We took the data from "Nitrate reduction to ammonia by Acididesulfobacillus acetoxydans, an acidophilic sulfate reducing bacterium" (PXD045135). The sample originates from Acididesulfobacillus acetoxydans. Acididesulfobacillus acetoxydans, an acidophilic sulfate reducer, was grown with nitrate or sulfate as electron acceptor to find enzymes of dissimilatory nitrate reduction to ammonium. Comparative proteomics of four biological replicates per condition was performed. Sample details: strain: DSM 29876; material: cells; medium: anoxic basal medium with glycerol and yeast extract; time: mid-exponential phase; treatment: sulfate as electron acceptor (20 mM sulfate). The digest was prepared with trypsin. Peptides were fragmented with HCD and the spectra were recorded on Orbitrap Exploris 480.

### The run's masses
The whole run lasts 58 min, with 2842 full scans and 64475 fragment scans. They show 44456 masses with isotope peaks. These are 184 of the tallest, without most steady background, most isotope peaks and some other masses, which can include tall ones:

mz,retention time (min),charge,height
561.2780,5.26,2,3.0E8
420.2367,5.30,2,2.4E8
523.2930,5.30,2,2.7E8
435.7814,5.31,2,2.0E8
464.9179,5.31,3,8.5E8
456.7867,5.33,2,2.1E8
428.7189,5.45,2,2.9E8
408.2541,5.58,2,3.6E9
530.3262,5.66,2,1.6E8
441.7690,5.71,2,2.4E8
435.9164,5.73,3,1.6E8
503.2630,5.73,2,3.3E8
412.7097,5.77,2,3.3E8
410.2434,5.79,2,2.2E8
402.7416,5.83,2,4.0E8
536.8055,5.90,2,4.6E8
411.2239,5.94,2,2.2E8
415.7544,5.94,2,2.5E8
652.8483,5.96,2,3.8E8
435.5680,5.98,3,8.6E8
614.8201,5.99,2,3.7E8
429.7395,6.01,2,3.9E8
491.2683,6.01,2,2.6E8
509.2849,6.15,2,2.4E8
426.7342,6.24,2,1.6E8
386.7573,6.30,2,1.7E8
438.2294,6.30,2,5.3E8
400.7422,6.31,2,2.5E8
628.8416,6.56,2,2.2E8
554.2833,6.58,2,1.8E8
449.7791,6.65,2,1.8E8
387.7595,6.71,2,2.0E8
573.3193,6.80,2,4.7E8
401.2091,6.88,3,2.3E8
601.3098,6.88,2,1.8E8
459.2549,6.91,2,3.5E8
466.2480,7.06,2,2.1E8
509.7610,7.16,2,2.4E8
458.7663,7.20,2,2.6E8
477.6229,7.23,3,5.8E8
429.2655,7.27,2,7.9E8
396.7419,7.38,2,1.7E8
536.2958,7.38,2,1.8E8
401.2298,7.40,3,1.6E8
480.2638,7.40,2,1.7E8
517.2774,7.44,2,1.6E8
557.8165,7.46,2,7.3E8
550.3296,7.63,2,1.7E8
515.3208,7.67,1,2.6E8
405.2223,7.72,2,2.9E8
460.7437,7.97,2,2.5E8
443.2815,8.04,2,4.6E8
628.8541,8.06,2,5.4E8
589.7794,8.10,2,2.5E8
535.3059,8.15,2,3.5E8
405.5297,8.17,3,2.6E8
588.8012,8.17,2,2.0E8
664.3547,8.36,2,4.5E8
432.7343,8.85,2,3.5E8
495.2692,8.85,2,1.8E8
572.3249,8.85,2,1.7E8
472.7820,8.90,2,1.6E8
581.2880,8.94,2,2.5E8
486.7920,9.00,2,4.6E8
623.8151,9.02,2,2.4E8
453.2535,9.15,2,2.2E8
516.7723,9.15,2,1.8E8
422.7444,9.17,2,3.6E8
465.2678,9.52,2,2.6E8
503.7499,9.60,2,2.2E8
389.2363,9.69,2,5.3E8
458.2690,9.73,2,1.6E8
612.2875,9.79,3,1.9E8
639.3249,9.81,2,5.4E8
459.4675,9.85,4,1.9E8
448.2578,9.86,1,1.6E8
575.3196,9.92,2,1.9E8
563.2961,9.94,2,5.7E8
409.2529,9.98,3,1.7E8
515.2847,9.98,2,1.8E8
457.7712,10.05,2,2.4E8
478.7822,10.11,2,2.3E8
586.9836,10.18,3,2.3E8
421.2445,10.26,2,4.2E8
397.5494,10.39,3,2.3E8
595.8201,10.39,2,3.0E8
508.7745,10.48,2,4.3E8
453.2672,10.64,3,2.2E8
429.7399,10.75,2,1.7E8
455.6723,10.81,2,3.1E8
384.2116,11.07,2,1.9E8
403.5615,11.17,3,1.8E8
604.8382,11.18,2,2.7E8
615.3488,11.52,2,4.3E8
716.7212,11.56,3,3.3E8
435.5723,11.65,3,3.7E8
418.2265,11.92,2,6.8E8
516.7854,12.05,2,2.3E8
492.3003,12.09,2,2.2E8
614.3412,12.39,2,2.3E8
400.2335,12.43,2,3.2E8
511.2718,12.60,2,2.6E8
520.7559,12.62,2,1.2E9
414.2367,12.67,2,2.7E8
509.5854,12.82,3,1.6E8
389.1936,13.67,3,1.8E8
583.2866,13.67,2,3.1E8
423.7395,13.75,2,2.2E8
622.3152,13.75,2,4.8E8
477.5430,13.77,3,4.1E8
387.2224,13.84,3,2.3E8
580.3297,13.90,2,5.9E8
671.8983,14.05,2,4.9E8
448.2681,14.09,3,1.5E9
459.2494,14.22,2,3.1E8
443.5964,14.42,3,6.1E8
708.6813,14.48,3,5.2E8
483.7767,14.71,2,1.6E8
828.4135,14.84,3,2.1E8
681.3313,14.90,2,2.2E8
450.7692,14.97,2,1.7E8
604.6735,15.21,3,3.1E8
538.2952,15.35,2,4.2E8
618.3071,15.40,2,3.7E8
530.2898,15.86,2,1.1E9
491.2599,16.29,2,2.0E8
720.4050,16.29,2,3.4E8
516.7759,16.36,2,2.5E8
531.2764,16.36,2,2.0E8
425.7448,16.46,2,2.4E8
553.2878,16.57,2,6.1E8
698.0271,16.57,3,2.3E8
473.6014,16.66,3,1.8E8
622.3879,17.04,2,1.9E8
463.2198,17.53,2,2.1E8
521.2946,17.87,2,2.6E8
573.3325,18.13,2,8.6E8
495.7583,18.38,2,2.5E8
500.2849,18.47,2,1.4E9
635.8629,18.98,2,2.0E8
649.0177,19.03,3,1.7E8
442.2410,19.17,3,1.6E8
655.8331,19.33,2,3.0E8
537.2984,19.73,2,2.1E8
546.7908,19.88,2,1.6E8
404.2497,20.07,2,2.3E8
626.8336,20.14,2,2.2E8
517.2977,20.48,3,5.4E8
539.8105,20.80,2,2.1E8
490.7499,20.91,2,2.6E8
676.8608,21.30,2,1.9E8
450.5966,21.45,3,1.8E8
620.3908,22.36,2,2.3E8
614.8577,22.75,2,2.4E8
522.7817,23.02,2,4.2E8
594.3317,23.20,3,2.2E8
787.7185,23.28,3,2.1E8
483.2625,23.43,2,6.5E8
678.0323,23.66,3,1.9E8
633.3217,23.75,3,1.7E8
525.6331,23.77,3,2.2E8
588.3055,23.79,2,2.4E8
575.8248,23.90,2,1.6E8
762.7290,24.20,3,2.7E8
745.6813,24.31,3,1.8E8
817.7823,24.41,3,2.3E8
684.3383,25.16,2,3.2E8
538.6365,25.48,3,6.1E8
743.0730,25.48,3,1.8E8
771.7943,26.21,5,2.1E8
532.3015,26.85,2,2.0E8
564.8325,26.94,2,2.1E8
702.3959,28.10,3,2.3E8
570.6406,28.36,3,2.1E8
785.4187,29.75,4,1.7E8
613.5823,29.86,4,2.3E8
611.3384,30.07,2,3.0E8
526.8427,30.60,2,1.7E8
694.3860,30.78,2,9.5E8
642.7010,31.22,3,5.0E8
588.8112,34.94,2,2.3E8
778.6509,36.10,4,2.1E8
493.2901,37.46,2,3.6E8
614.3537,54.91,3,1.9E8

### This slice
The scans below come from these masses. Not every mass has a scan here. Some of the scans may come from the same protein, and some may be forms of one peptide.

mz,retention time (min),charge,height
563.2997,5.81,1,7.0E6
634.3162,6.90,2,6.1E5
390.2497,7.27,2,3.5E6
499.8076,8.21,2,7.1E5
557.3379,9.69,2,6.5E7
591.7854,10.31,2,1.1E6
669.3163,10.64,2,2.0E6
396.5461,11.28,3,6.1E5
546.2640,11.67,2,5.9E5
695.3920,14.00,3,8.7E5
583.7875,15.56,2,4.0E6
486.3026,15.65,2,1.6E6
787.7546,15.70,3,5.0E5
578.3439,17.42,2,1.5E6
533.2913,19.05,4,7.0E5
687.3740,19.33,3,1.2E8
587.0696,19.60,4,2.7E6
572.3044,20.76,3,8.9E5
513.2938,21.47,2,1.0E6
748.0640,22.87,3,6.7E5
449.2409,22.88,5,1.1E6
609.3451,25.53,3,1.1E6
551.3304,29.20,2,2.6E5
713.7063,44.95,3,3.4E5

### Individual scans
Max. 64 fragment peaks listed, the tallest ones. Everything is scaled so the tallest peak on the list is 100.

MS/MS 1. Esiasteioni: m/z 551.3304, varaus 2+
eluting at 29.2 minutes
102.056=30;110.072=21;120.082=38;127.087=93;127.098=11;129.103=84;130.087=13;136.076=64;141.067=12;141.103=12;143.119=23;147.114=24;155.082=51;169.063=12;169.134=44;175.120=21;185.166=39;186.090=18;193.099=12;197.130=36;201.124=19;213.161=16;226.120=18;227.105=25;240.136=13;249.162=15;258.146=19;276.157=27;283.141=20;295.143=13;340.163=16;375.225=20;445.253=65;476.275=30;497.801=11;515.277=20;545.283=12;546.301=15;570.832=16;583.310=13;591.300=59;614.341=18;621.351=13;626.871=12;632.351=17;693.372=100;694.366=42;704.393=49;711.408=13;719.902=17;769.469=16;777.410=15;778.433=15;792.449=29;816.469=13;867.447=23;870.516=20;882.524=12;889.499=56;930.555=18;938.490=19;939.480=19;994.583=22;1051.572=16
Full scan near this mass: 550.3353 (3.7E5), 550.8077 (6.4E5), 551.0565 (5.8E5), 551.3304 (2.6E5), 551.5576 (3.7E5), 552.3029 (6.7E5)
Peptide call: VLPVFSNIGR
Estimated probability: 99%
Explained peaks:
m/z 120.08: imm. F
m/z 175.12: y1
m/z 185.17: a2
m/z 213.16: b2
m/z 445.25: y8 2+
m/z 546.30: y5
m/z 693.37: y6
m/z 792.45: y7
m/z 870.52: b8
m/z 889.50: y8
Another precursor seems to contribute: GPANPEVKEKVLAYLDTVEK, charge 4, m/z 550.81; its peaks: y1 147.11, b2 155.08, b3 226.12, y2 276.16, b4 340.16, y3 375.23, y4 476.28, y5 591.30, y7 867.45, y8 938.49, y9 1051.57

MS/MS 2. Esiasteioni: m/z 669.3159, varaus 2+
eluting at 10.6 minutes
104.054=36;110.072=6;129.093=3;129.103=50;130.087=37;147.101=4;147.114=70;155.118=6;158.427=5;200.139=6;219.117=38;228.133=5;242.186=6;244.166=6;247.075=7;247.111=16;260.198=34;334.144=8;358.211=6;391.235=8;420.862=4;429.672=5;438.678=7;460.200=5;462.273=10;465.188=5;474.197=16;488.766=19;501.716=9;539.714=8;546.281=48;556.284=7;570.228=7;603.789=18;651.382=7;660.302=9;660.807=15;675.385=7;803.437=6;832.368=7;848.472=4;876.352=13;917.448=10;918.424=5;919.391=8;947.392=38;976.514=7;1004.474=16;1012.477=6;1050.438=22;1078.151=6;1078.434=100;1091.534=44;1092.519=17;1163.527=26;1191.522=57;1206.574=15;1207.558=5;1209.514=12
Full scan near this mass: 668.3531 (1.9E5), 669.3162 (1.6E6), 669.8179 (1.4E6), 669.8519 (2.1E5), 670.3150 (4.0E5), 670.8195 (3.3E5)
Peptide call: MDDQTREAMLK
Estimated probability: 99%
Explained peaks:
m/z 104.05: imm. M
m/z 129.10: y1-H2O
m/z 130.09: y1-NH3
m/z 147.11: y1
m/z 242.19: y2-H2O
m/z 247.08: b2
m/z 260.20: y2
m/z 391.24: y3
m/z 429.67: b7-H2O 2+
m/z 438.68: b7 2+
m/z 462.27: y4
m/z 465.19: b8-H2O 2+
m/z 474.20: b8 2+
m/z 488.77: y8 2+
m/z 539.71: b9 2+
m/z 546.28: y9 2+
m/z 603.79: y10 2+
m/z 660.30: parent-H2O 2+
m/z 660.81: parent-NH3 2+
m/z 848.47: y7
m/z 876.35: b7
m/z 919.39: a8
m/z 947.39: b8
m/z 976.51: y8
m/z 1050.44: a9
m/z 1078.43: b9
m/z 1091.53: y9
m/z 1191.52: b10
m/z 1206.57: y10

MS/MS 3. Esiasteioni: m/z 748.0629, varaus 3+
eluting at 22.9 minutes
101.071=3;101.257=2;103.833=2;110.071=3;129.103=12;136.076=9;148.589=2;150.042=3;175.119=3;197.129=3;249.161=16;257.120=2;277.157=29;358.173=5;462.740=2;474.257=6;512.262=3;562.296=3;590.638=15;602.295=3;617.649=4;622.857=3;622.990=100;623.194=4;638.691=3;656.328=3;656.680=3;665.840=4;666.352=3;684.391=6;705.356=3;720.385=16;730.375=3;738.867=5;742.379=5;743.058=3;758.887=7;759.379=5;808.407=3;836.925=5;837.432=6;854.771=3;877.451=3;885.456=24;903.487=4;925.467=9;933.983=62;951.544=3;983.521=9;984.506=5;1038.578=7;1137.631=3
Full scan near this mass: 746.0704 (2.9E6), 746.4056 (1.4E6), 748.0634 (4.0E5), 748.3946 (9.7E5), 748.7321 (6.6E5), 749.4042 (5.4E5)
Peptide call: LYVPPGVWGHLHQRPEGGSR
Estimated probability: 99%
Explained peaks:
m/z 101.07: imm. Q
m/z 110.07: imm. H
m/z 136.08: imm. Y
m/z 175.12: y1
m/z 197.13: int(VP)
m/z 249.16: a2
m/z 277.16: b2
m/z 512.26: y9 2+
m/z 602.30: y6
m/z 622.99: y17 3+
m/z 665.84: y12 2+
m/z 742.38: parent-NH3 3+
m/z 758.89: y13 2+
m/z 808.41: y14 2+
m/z 836.93: y15 2+
m/z 837.43: y15 2+ 13C
m/z 885.46: y16 2+
m/z 925.47: b16-NH3 2+
m/z 933.98: b16 2+
m/z 983.52: y18 2+

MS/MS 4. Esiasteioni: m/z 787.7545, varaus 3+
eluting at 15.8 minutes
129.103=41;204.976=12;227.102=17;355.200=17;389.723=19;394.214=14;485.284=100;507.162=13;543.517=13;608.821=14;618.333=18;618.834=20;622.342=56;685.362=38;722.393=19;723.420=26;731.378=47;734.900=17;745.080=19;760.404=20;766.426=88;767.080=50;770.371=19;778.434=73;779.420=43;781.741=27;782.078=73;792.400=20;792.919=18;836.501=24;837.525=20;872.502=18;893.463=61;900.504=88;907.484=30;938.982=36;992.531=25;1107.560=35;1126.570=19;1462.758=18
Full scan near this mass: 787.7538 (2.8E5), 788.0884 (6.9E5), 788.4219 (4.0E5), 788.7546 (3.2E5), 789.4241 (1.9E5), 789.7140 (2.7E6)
Peptide call: ERIM[+15.9949]AAVLPEKDVDGVHPVNR
Estimated probability: 90%
Explained peaks:
m/z 227.10: int(PE)
m/z 355.20: int(PEK)
m/z 389.72: y7 2+
m/z 394.21: b7 2+
m/z 485.28: y4
m/z 618.33: y11 2+
m/z 618.83: b11-H2O 2+
m/z 622.34: y5
m/z 685.36: b12 2+
m/z 723.42: b7-CH4SO
m/z 731.38: y13 2+
m/z 734.90: b13 2+
m/z 778.43: y7
m/z 779.42: y14-NH3 2+
m/z 781.74: parent-H2O 3+
m/z 782.08: parent-NH3 3+
m/z 792.40: b14 2+
m/z 836.50: b8-CH4SO
m/z 872.50: a8
m/z 893.46: y8
m/z 900.50: b8
m/z 938.98: b17 2+
m/z 992.53: y9
m/z 1107.56: y10

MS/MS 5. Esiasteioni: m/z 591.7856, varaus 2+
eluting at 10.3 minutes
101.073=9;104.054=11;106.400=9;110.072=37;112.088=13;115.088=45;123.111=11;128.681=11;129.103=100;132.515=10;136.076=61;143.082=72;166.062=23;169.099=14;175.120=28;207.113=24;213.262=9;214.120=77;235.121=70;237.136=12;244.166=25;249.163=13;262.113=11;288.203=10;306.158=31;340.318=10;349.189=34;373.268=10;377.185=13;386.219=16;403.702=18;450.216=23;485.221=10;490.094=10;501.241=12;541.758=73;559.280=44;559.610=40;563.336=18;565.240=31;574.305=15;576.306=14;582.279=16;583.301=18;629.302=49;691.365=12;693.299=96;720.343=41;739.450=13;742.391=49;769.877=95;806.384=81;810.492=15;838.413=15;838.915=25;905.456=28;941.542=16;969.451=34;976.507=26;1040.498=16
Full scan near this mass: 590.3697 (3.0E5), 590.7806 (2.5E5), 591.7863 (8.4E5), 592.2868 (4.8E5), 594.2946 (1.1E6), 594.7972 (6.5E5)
Peptide call: AAAYLQDQM[+15.9949]R
Estimated probability: 99%
Explained peaks:
m/z 101.07: imm. Q
m/z 104.05: imm. M
m/z 112.09: imm. R-NH3
m/z 115.09: a2
m/z 136.08: imm. Y
m/z 143.08: b2
m/z 175.12: y1
m/z 214.12: b3
m/z 349.19: a4
m/z 377.19: b4
m/z 386.22: y3-CH4SO
m/z 403.70: y6 2+
m/z 450.22: y3
m/z 485.22: y7 2+
m/z 501.24: y4-CH4SO
m/z 565.24: y4
m/z 629.30: y5-CH4SO
m/z 693.30: y5
m/z 742.39: y6-CH4SO
m/z 806.38: y6
m/z 905.46: y7-CH4SO
m/z 969.45: y7
m/z 1040.50: y8

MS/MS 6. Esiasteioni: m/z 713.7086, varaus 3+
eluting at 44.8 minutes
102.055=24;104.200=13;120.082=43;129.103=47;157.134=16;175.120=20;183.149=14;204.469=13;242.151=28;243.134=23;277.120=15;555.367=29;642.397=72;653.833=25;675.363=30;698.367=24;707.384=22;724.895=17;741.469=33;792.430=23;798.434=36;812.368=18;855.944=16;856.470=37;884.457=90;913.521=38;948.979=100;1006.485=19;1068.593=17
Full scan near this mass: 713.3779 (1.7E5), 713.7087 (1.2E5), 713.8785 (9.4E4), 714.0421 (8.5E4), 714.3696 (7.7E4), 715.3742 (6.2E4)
Peptide call: none found

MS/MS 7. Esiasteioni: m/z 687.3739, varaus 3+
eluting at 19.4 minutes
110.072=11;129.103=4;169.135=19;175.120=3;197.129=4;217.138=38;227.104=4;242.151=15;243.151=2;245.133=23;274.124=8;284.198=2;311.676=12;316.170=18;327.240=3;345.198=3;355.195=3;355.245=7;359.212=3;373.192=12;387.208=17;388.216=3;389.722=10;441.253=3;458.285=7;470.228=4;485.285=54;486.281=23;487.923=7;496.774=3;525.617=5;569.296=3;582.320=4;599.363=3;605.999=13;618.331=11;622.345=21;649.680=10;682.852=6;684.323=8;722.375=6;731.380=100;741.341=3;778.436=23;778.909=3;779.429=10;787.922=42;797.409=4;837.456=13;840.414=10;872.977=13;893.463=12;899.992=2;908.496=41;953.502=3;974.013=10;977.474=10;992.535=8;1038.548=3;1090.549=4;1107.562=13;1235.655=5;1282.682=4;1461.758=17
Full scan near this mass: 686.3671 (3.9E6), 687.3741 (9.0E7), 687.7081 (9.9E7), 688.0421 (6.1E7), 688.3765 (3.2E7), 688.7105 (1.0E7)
Compared with scan 4, this peptide measures about 301.14 Da lighter. Recurring here: that scan's y5, y7, y7 2+, y8, y9, y10, y11 2+ and y13 2+. Shifted by that mass: scan 4's b8 to 599.36 (b6 here).
Peptide call: IMAAVLPEKDVDGVHPVNR
Estimated probability: 99%
Explained peaks:
m/z 110.07: imm. H
m/z 169.14: int(PV-CO)
m/z 175.12: y1
m/z 197.13: int(PV)
m/z 217.14: a2
m/z 227.10: int(PE)
m/z 242.15: int(AAV)
m/z 245.13: b2
m/z 274.12: int(MAA)
m/z 284.20: int(AVL)
m/z 311.68: y5 2+
m/z 316.17: b3
m/z 359.21: a4
m/z 373.19: int(MAAV)
m/z 387.21: b4
m/z 389.72: y7 2+
m/z 458.29: a5
m/z 470.23: int(PEKD)
m/z 485.29: y4
m/z 486.28: b5
m/z 496.77: y9 2+
m/z 569.30: int(PEKDV)
m/z 582.32: y16 3+
m/z 599.36: b6
m/z 606.00: y17 3+
m/z 618.33: y11 2+
m/z 622.35: y5
m/z 649.68: y18 3+
m/z 682.85: y12 2+
m/z 684.32: int(PEKDVD)
m/z 722.38: y13-H2O 2+
m/z 731.38: y13 2+
m/z 778.44: y7
m/z 787.92: y14 2+
m/z 837.46: y15 2+
m/z 872.98: y16 2+
m/z 893.46: y8
m/z 908.50: y17 2+
m/z 974.01: y18 2+
m/z 992.54: y9
m/z 1107.56: y10
m/z 1235.66: y11
m/z 1282.68: b12
m/z 1461.76: y13

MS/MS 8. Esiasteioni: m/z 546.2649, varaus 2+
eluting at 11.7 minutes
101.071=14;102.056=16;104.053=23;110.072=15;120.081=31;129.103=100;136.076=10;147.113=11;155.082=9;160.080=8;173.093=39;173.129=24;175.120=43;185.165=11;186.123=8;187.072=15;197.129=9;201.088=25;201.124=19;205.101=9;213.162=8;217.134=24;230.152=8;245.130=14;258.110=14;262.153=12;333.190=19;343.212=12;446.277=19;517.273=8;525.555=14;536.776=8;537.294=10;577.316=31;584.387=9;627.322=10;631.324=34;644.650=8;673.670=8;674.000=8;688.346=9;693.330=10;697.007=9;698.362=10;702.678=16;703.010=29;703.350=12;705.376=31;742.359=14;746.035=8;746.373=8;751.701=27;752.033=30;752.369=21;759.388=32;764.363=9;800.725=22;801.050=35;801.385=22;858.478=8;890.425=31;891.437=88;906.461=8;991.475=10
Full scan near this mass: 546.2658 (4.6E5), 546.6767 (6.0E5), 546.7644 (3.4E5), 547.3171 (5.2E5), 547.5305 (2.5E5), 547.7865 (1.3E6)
Peptide call: AEGEQMLASR
Estimated probability: 99%
Explained peaks:
m/z 101.07: imm. Q
m/z 102.06: imm. E
m/z 104.05: imm. M
m/z 173.09: a2
m/z 175.12: y1
m/z 201.09: b2
m/z 258.11: b3
m/z 262.15: y2
m/z 333.19: y3
m/z 446.28: y4
m/z 577.32: y5
m/z 688.35: y6-NH3
m/z 705.38: y6
m/z 891.44: y8
Another precursor seems to contribute: VTMQNLNDR, charge 2, m/z 545.77; its peaks: b2 201.12, y4 517.27, y5 631.32, y7 890.43, y8 991.48

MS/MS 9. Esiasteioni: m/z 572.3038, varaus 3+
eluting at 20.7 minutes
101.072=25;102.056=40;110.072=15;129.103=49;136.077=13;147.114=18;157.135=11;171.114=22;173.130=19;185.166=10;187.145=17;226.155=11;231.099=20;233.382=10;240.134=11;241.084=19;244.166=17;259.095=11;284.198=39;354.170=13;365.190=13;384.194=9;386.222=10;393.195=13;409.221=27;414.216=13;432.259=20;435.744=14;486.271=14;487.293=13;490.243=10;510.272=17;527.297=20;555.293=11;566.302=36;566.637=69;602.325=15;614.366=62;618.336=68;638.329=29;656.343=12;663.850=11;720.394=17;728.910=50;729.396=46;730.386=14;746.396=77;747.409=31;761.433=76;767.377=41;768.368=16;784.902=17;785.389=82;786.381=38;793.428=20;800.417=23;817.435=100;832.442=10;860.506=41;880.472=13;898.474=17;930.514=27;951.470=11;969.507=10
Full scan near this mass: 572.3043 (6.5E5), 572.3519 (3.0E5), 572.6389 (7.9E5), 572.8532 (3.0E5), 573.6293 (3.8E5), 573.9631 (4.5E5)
Peptide call: EEIRQEIAQWREK
Estimated probability: 99%
Explained peaks:
m/z 101.07: imm. Q
m/z 102.06: a1
m/z 129.10: y1-H2O
m/z 147.11: y1
m/z 231.10: a2
m/z 241.08: b2-H2O
m/z 259.10: b2
m/z 354.17: b3-H2O
m/z 365.19: y5-NH3 2+
m/z 384.19: b6-H2O 2+
m/z 393.20: b6 2+
m/z 409.22: y6 2+
m/z 432.26: y3
m/z 510.27: b4-H2O
m/z 527.30: int(EIRQ)
m/z 566.30: parent-H2O 3+
m/z 566.64: parent-NH3 3+
m/z 618.34: y4
m/z 638.33: b5-H2O
m/z 656.34: b5
m/z 663.85: y10-NH3 2+
m/z 720.39: y11-NH3 2+
m/z 728.91: y11 2+
m/z 746.40: y5
m/z 767.38: b6-H2O
m/z 768.37: b6-NH3
m/z 784.90: b12 2+
m/z 785.39: b6
m/z 793.43: y12 2+
m/z 800.42: y6-NH3
m/z 817.44: y6
m/z 880.47: b7-H2O
m/z 898.47: b7
m/z 930.51: y7
m/z 969.51: b8

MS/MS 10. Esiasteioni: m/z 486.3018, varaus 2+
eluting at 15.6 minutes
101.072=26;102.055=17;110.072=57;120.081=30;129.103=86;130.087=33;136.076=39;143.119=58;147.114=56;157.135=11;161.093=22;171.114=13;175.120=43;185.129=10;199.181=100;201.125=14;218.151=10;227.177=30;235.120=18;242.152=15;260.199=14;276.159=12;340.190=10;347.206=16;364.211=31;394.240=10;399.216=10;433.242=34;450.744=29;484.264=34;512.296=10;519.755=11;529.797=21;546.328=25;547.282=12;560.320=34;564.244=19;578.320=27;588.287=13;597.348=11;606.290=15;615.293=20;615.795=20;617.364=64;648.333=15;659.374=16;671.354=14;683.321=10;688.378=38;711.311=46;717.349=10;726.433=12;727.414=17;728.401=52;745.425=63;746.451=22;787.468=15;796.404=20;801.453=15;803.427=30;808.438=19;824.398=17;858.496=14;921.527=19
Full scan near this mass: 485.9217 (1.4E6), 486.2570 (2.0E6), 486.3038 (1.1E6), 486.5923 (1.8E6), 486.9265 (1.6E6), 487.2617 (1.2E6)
Peptide call: LLQALSQAK
Estimated probability: 99%
Explained peaks:
m/z 101.07: imm. Q
m/z 129.10: y1-H2O
m/z 130.09: y1-NH3
m/z 147.11: y1
m/z 199.18: a2
m/z 201.13: y2-NH3
m/z 218.15: y2
m/z 227.18: b2
m/z 364.21: y7-H2O 2+
m/z 433.24: y4
m/z 546.33: y5
m/z 617.36: y6
m/z 727.41: y7-H2O
m/z 728.40: y7-NH3
m/z 745.43: y7

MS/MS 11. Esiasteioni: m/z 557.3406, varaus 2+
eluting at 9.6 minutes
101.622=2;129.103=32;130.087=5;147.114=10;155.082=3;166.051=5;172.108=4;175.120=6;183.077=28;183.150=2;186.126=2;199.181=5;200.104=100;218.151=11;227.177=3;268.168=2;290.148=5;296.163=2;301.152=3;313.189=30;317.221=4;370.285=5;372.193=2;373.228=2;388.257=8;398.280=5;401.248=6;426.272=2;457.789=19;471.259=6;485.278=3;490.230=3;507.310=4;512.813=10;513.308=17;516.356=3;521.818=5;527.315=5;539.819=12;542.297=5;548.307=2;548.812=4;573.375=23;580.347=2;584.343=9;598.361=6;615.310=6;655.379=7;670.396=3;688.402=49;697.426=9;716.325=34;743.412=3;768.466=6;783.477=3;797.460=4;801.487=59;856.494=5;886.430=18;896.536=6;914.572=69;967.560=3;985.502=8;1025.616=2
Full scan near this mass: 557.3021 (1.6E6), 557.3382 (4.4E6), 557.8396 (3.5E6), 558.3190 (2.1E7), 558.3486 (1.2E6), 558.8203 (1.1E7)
Peptide call: AQLLDGKAVAK
Estimated probability: 99%
Explained peaks:
m/z 129.10: y1-H2O
m/z 130.09: y1-NH3
m/z 147.11: y1
m/z 172.11: a2
m/z 183.08: b2-NH3
m/z 186.13: int(GK)
m/z 199.18: int(LL-CO)
m/z 200.10: b2
m/z 218.15: y2
m/z 227.18: int(LL)
m/z 296.16: b3-NH3
m/z 301.15: int(DGK)
m/z 313.19: b3
m/z 317.22: y3
m/z 388.26: y4
m/z 401.25: y8 2+
m/z 426.27: b4
m/z 457.79: y9 2+
m/z 512.81: y10-H2O 2+
m/z 513.31: y10-NH3 2+
m/z 516.36: y5
m/z 521.82: y10 2+
m/z 573.38: y6
m/z 670.40: y7-H2O
m/z 688.40: y7
m/z 783.48: y8-H2O
m/z 797.46: b8
m/z 801.49: y8
m/z 914.57: y9
m/z 967.56: b10
Another precursor seems to contribute: KVGIPEAEDR, charge 2, m/z 557.30; its peaks: y1 175.12, y2 290.15, b4 398.28, y4 490.23, y6 716.33, y8 886.43, y9 985.50

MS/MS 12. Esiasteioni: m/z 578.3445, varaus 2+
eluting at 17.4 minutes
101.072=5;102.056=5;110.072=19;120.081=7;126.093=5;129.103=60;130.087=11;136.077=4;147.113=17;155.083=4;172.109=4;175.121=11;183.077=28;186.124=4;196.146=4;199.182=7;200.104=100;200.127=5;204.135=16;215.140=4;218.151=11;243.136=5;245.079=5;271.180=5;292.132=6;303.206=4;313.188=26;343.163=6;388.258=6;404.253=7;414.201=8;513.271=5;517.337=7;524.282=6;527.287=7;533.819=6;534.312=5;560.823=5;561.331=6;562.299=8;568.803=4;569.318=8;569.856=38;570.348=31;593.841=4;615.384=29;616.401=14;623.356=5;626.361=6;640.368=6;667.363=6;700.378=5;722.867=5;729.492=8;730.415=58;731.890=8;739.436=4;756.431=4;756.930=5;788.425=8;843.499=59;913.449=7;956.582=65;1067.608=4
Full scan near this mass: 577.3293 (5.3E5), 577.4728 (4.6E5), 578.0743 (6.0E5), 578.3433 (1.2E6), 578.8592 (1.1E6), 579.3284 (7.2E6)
Against scan 11, the neutral mass is about 42.01 Da heavier. The peaks in common include that scan's b2, b3, y1, y2 and y4. Moved by the same mass: scan 11's y6 to 615.38, y7 to 730.42, y8 to 843.50, y9 to 956.58.
Peptide call: AQLLDGK[+42.0106]AVAK
Estimated probability: 99%
Explained peaks:
m/z 101.07: imm. Q
m/z 126.09: imm. K(ac)-NH3
m/z 129.10: y1-H2O
m/z 130.09: y1-NH3
m/z 147.11: y1
m/z 172.11: a2
m/z 183.08: b2-NH3
m/z 200.10: b2
m/z 218.15: y2
m/z 313.19: b3
m/z 343.16: int(DGK[+42.0106])
m/z 388.26: y4
m/z 414.20: int(DGK[+42.0106]A)
m/z 533.82: y10-H2O 2+
m/z 534.31: y10-NH3 2+
m/z 615.38: y6
m/z 730.42: y7
m/z 843.50: y8
m/z 956.58: y9
m/z 1067.61: y10-NH3
Another precursor seems to contribute: QGNKLVLTVGK, charge 2, m/z 578.86; its peaks: y2 204.14, y3 303.21, y4 404.25, y5 517.34, y7 729.49

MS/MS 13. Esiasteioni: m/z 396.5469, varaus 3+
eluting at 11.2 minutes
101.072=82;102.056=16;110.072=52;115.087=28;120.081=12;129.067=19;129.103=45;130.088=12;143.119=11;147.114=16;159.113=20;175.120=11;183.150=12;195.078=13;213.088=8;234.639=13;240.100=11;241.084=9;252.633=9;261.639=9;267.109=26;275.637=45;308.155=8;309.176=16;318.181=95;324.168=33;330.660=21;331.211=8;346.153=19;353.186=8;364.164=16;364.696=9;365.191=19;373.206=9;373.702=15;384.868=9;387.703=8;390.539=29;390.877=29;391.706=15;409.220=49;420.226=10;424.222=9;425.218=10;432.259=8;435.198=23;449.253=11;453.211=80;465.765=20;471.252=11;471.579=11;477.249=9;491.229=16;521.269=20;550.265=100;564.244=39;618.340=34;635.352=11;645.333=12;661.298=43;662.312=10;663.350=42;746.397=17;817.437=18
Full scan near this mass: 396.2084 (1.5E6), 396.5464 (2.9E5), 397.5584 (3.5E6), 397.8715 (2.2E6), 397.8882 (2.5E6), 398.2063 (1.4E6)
Compared with scan 9, the neutral mass is about 527.27 Da lighter. Shared peaks include scan 9's y1, y3, y4, y5, y6 and y6 2+.
Peptide call: QEIAQWREK
Estimated probability: 99%
Explained peaks:
m/z 101.07: a1
m/z 102.06: imm. E
m/z 129.10: y1-H2O
m/z 130.09: y1-NH3
m/z 147.11: y1
m/z 240.10: b2-H2O
m/z 241.08: b2-NH3
m/z 353.19: b3-H2O
m/z 364.70: y5-H2O 2+
m/z 365.19: y5-NH3 2+
m/z 373.70: y5 2+
m/z 390.54: parent-H2O 3+
m/z 390.88: parent-H2O 3+ 13C
m/z 409.22: y6 2+
m/z 424.22: b4-H2O
m/z 432.26: y3
m/z 465.77: y7 2+
m/z 471.25: int(QWR)
m/z 618.34: y4
m/z 746.40: y5
m/z 817.44: y6

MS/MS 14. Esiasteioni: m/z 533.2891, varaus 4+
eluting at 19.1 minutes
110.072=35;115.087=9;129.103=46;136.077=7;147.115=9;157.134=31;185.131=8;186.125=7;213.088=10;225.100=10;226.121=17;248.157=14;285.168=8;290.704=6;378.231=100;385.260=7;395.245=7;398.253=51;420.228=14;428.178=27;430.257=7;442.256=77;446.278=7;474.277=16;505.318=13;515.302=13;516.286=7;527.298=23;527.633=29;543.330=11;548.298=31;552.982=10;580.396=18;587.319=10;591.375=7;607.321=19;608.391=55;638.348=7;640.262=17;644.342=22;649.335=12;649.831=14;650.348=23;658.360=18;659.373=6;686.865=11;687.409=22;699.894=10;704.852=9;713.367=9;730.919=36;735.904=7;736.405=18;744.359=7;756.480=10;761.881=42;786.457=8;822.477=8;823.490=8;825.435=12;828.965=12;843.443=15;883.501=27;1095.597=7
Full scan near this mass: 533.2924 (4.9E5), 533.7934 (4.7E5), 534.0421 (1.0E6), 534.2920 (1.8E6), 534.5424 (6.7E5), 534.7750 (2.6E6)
Peptide call: QRLPLPQSDPDPKDSRPAL
Estimated probability: 99%
Explained peaks:
m/z 185.13: y2-H2O
m/z 248.16: b4 2+
m/z 285.17: b2
m/z 398.25: b3
m/z 428.18: int(PQSD)
m/z 442.26: y8 2+
m/z 543.33: y5
m/z 548.30: y10 2+
m/z 580.40: a5
m/z 591.38: b5-NH3
m/z 608.39: b5
m/z 640.26: int(PQSDPD)
m/z 649.34: y12 2+
m/z 649.83: y12 2+ 13C
m/z 658.36: y6
m/z 704.85: y13-NH3 2+
m/z 713.37: y13 2+
m/z 761.88: y14 2+
m/z 786.46: y7
m/z 883.50: y8
m/z 1095.60: y10

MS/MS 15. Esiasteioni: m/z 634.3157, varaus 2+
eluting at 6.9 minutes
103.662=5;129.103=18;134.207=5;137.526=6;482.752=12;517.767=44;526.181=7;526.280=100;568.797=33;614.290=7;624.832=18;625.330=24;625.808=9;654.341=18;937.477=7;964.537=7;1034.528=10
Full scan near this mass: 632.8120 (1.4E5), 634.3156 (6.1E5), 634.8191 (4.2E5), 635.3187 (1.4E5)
Peptide call: [-17.0265]-QMTADIAHELR
Estimated probability: 60%
Also possible: something else - 40%
Explained peaks:
m/z 625.33: y5

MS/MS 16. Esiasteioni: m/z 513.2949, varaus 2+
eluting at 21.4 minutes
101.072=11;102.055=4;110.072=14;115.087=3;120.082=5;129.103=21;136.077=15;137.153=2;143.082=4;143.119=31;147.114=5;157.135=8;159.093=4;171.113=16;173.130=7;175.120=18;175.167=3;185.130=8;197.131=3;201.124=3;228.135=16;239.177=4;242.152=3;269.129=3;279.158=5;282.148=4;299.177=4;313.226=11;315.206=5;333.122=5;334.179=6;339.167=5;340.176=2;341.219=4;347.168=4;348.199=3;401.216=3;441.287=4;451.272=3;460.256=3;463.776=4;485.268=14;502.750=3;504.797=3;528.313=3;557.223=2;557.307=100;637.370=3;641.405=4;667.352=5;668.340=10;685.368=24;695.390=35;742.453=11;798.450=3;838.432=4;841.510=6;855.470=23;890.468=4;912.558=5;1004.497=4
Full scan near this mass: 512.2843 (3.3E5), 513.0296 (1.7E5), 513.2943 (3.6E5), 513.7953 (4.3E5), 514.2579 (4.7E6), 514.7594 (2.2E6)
Peptide call: GLGLQPLGDR
Estimated probability: 99%
Explained peaks:
m/z 101.07: imm. Q
m/z 143.12: a2
m/z 171.11: b2
m/z 175.12: y1
m/z 228.14: b3
m/z 242.15: int(LQ)
m/z 279.16: y5 2+
m/z 313.23: a4
m/z 334.18: y6-H2O 2+
m/z 341.22: b4
m/z 347.17: y3
m/z 451.27: b5-H2O
m/z 460.26: y4
m/z 557.31: y5
m/z 667.35: y6-H2O
m/z 668.34: y6-NH3
m/z 685.37: y6
m/z 798.45: y7
m/z 855.47: y8

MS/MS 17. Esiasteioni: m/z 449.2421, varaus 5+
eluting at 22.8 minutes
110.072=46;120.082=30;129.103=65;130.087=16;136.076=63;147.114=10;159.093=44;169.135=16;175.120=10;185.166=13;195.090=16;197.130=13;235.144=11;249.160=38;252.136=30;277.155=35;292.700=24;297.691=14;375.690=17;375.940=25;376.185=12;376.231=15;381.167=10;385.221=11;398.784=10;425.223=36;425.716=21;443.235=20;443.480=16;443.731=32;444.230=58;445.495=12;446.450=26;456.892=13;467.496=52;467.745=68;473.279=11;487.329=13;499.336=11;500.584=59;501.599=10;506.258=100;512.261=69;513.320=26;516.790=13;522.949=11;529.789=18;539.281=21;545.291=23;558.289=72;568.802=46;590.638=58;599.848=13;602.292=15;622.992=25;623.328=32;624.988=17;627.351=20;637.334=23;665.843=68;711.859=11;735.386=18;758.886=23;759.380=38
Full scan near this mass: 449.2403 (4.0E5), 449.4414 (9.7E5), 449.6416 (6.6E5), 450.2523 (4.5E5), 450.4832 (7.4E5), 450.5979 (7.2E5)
The same neutral mass as scan 3, at another charge and at about the same time. Recurring here: that scan's b2, y1, y6, y9 2+, y12 2+ and y13 2+.
Peptide call: LYVPPGVWGHLHQRPEGGSR
Estimated probability: 99%
Explained peaks:
m/z 110.07: imm. H
m/z 136.08: imm. Y
m/z 159.09: imm. W
m/z 169.14: int(VP-CO)
m/z 175.12: y1
m/z 195.09: int(GH)
m/z 197.13: int(VP)
m/z 249.16: a2
m/z 252.14: int(PPG)
m/z 277.16: b2
m/z 381.17: int(WGH)
m/z 425.22: y11 3+
m/z 443.73: y8 2+
m/z 444.23: y12 3+
m/z 473.28: b4
m/z 506.26: y13 3+
m/z 512.26: y9 2+
m/z 539.28: y14 3+
m/z 558.29: y15 3+
m/z 568.80: y10 2+
m/z 590.64: y16 3+
m/z 602.29: y6
m/z 627.35: b6
m/z 637.33: y11 2+
m/z 665.84: y12 2+
m/z 758.89: y13 2+

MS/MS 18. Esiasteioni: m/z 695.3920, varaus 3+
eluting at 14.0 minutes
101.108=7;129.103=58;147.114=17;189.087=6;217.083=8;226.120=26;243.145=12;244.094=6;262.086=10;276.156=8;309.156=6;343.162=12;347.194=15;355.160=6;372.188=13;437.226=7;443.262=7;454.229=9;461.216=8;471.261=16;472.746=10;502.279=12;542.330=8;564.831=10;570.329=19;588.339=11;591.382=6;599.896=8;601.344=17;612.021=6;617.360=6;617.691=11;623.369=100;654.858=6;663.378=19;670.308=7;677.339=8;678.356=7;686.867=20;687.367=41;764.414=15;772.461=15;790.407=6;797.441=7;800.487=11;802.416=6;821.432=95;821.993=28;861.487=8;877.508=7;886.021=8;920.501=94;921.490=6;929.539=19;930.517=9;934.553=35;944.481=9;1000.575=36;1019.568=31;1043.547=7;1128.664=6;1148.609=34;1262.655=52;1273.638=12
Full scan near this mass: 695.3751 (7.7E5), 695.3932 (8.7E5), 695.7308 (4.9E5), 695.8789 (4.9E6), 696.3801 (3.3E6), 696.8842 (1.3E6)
Peptide call: TDPQVETDQKEKLALLKK
Estimated probability: 90%
Explained peaks:
m/z 101.11: imm. K
m/z 129.10: y1-H2O
m/z 147.11: y1
m/z 189.09: a2
m/z 217.08: b2
m/z 591.38: y10-NH3 2+
m/z 599.90: y10 2+
m/z 623.37: y16 3+
m/z 670.31: b6
m/z 772.46: y13 2+
m/z 821.99: y14 2+
m/z 877.51: y15-NH3 2+
m/z 886.02: y15 2+
m/z 934.55: y16 2+
Another precursor seems to contribute: KNEVVGYVAQAGR, charge 2, m/z 695.88; its peaks: b2 243.15, b3 372.19, b4 471.26, y5 502.28, b5 570.33, y6 601.34, y7 764.41, y8 821.43, y9 920.50, y10 1019.57, y11 1148.61, y12 1262.66

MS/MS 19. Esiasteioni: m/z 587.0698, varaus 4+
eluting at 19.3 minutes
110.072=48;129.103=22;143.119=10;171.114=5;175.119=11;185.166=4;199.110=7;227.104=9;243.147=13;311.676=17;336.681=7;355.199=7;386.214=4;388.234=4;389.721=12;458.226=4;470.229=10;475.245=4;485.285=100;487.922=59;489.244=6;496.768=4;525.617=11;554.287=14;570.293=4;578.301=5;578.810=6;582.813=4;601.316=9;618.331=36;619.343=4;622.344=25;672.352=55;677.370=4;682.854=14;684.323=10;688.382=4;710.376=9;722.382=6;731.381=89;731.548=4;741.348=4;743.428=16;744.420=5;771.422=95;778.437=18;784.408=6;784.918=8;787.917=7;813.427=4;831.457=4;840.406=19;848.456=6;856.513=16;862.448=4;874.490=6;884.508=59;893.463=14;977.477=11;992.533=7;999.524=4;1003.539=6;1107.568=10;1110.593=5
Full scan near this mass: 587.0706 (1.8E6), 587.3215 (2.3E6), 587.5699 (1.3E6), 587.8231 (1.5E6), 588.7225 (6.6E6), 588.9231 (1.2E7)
Compared with scan 4, the neutral mass is about 15.99 Da lighter. The peaks in common include that scan's y5, y7, y7 2+, y8, y9, y10, y11 2+ and y13 2+. Moved by the same mass, divided by the ion's charge: scan 4's b7 2+ to 386.21, b8 to 884.51, b12 2+ to 677.37, b14 2+ to 784.41.
Peptide call: ERIMAAVLPEKDVDGVHPVNR
Estimated probability: 99%
Explained peaks:
m/z 110.07: imm. H
m/z 143.12: int(AV-CO)
m/z 171.11: int(AV)
m/z 175.12: y1
m/z 199.11: int(PE-CO)
m/z 227.10: int(PE)
m/z 243.15: y4 2+
m/z 311.68: y5 2+
m/z 336.68: b6 2+
m/z 355.20: int(PEK)
m/z 386.21: b7 2+
m/z 388.23: y3
m/z 389.72: y7 2+
m/z 458.23: int(KDVD)
m/z 470.23: int(PEKD)
m/z 485.29: y4
m/z 487.92: y13 3+
m/z 496.77: y9 2+
m/z 525.62: y14 3+
m/z 554.29: y10 2+
m/z 582.81: parent-NH3 4+
m/z 601.32: b5
m/z 618.33: y11 2+
m/z 622.34: y5
m/z 672.35: b6
m/z 677.37: b12 2+
m/z 682.85: y12 2+
m/z 684.32: int(PEKDVD)
m/z 722.38: y13-H2O 2+
m/z 731.38: y13 2+
m/z 743.43: a7
m/z 771.42: b7
m/z 778.44: y7
m/z 784.41: b14 2+
m/z 787.92: y14 2+
m/z 856.51: a8
m/z 884.51: b8
m/z 893.46: y8
m/z 992.53: y9
m/z 1107.57: y10
m/z 1110.59: b10

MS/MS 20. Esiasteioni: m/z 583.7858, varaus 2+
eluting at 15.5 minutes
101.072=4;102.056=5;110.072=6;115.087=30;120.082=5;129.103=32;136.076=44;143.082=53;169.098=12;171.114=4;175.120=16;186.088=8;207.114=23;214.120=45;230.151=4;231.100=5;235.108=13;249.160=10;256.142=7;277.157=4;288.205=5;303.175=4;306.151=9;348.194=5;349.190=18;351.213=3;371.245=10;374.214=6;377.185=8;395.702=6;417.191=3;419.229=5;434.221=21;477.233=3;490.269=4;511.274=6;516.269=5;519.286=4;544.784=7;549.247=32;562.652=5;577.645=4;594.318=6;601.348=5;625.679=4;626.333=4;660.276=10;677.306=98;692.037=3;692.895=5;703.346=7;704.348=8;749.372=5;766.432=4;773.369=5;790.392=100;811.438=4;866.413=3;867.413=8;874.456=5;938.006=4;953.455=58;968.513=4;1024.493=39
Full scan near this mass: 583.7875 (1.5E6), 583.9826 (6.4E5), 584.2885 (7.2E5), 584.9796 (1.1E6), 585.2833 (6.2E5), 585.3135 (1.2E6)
Compared with scan 5, this peptide measures about 16.00 Da lighter. Recurring here: scan 5's b2, b3, b4 and y1. Moved by the same mass, divided by the ion's charge: that scan's y3 to 434.22, y4 to 549.25, y5 to 677.31, y6 to 790.39, y6 2+ to 395.70.
Peptide call: AAAYLQDQMR
Estimated probability: 99%
Explained peaks:
m/z 101.07: imm. Q
m/z 115.09: a2
m/z 136.08: imm. Y
m/z 143.08: b2
m/z 175.12: y1
m/z 207.11: int(AY-CO)
m/z 214.12: b3
m/z 235.11: int(AY)
m/z 249.16: int(YL-CO)
m/z 277.16: int(YL)
m/z 348.19: int(AYL)
m/z 349.19: a4
m/z 377.19: b4
m/z 395.70: y6 2+
m/z 417.19: y3-NH3
m/z 419.23: int(AAYL)
m/z 434.22: y3
m/z 477.23: y7 2+
m/z 490.27: b5
m/z 549.25: y4
m/z 660.28: y5-NH3
m/z 677.31: y5
m/z 773.37: y6-NH3
m/z 790.39: y6
m/z 953.46: y7
m/z 1024.49: y8

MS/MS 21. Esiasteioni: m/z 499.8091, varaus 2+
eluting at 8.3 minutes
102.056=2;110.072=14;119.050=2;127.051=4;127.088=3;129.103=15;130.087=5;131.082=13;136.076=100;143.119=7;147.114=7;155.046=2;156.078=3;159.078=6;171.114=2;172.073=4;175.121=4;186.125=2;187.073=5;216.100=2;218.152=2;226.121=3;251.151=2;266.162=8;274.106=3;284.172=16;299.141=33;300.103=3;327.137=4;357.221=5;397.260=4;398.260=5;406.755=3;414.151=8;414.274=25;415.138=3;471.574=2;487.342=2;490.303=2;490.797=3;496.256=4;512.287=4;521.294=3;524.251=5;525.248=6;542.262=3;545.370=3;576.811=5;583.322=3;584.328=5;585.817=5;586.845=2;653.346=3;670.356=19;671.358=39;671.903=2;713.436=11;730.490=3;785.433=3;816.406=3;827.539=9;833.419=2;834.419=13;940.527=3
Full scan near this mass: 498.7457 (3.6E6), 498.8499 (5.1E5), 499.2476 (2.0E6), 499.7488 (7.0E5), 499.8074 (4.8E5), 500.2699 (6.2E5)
Peptide call: GNPGKLTLAK
Estimated probability: 90%
Explained peaks:
m/z 129.10: y1-H2O
m/z 130.09: y1-NH3
m/z 147.11: y1
m/z 155.05: b2-NH3
m/z 172.07: b2
m/z 218.15: y2
m/z 414.27: y8 2+
m/z 490.80: parent-H2O 2+
m/z 545.37: y5
m/z 730.49: y7
m/z 827.54: y8

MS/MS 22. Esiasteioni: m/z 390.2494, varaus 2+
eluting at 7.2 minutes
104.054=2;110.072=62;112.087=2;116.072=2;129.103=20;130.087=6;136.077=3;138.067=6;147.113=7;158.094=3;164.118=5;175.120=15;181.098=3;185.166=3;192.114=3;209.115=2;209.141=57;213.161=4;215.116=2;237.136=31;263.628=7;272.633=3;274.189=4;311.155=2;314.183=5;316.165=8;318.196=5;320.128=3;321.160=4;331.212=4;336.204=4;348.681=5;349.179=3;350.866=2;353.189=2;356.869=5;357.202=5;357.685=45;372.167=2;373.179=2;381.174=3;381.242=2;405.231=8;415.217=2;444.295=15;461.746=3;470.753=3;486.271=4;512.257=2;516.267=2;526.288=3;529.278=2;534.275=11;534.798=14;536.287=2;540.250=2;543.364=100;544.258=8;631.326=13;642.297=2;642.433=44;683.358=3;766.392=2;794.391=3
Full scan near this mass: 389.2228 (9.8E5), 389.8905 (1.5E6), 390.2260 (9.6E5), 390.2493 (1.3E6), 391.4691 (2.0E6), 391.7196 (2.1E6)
Peptide call: HVVIVGR
Estimated probability: 99%
Explained peaks:
m/z 110.07: imm. H
m/z 112.09: imm. R-NH3
m/z 158.09: y1-NH3
m/z 175.12: y1
m/z 185.17: int(VI-CO)
m/z 209.14: a2
m/z 213.16: int(VI)
m/z 215.12: y2-NH3
m/z 237.14: b2
m/z 314.18: y3-NH3
m/z 318.20: b3-H2O
m/z 331.21: y3
m/z 336.20: b3
m/z 381.24: parent-H2O 2+
m/z 444.30: y4
m/z 543.36: y5
m/z 642.43: y6

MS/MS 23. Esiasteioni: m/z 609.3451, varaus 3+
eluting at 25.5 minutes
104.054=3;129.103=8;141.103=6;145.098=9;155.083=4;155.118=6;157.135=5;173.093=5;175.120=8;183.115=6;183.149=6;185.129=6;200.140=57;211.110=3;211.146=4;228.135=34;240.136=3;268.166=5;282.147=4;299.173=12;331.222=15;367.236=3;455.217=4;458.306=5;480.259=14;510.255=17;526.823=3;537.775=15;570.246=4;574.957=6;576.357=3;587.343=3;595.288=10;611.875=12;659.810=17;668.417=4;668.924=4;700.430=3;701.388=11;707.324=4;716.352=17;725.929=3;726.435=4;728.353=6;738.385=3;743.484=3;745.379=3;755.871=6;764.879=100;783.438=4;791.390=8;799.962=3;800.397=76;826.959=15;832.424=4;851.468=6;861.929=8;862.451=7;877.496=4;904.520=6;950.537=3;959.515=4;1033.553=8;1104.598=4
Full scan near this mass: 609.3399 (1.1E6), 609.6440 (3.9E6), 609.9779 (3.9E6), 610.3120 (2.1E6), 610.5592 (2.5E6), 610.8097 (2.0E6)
Peptide call: TASDDIAVLAQPALAGRR selected as M+1
Estimated probability: 90%
Explained peaks:
m/z 145.10: a2
m/z 155.08: b2-H2O
m/z 173.09: b2
m/z 175.12: y1
m/z 331.22: y2
m/z 526.82: y10 2+
m/z 576.36: y11 2+
m/z 611.88: y12 2+
m/z 668.42: y13 2+
m/z 668.92: y13 2+ 13C
m/z 725.93: y14 2+
m/z 726.44: y14 2+ 13C
m/z 783.44: y15 2+
m/z 826.96: y16 2+

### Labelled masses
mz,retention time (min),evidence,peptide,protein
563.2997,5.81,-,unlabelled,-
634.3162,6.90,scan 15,[-17.0265]-QMTADIAHELR (uncertain),"histidine kinase (A0A8S0WX05), if the peptide is right"
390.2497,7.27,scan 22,HVVIVGR,folD
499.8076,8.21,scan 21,GNPGKLTLAK,RNA polymerase sigma factor 54 interaction domain protein (A0A8S0W332)
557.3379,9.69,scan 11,AQLLDGKAVAK,folD
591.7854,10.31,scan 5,AAAYLQDQM[+15.9949]R,Peptidase M28 (A0A8S0WDR2)
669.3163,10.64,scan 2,MDDQTREAMLK,Uncharacterized protein (A0A8S0WFZ9)
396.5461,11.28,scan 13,QEIAQWREK,folD
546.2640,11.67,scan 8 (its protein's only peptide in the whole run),AEGEQMLASR,Mg-protoporphyrin IX chelatase (A0A8S0XD79) (rests on one peptide)
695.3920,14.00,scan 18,TDPQVETDQKEKLALLKK,Methylmalonyl-CoA mutase (A0A8S0W3L3)
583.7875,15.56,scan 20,AAAYLQDQMR,Peptidase M28 (A0A8S0WDR2)
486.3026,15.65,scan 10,LLQALSQAK,RNA polymerase sigma factor 54 interaction domain protein (A0A8S0W332)
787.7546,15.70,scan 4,ERIM[+15.9949]AAVLPEKDVDGVHPVNR,folD
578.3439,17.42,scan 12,AQLLDGK[+42.0106]AVAK,folD
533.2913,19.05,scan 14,QRLPLPQSDPDPKDSRPAL,histidine kinase (A0A8S0WX05)
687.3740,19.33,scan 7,IMAAVLPEKDVDGVHPVNR,folD
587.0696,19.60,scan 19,ERIMAAVLPEKDVDGVHPVNR,folD
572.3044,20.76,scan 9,EEIRQEIAQWREK,folD
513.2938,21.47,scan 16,GLGLQPLGDR,Peptidase M28 (A0A8S0WDR2)
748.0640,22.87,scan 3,LYVPPGVWGHLHQRPEGGSR,Hydantoinase/oxoprolinase (A0A8S0VXI1)
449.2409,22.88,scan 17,LYVPPGVWGHLHQRPEGGSR,Hydantoinase/oxoprolinase (A0A8S0VXI1)
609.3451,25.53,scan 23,TASDDIAVLAQPALAGRR selected as M+1,Peptidase M28 (A0A8S0WDR2)
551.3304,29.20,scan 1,VLPVFSNIGR,Glycoside hydrolase superfamily (A0A8S0W464)
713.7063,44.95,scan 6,unlabelled,-

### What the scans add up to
- Scans 4, 7, 9, 11, 12, 13, 19 and 22: 6 peptides of Bifunctional protein FolD (folD, A0A8S0WGR9). These scans cover residues 2-12, 16-28, 106-126 and 159-165 of its 284 residues.
- Scans 5, 16, 20 and 23: 3 peptides of Peptidase M28 (DEACI_0095, A0A8S0WDR2). These scans cover residues 74-91 and 100-119 of its 363 residues.
- Scans 10 and 21: 2 peptides of RNA polymerase sigma factor 54 interaction domain protein (DEACI_1912, A0A8S0W332). These scans cover residues 229-238 and 416-424 of its 452 residues.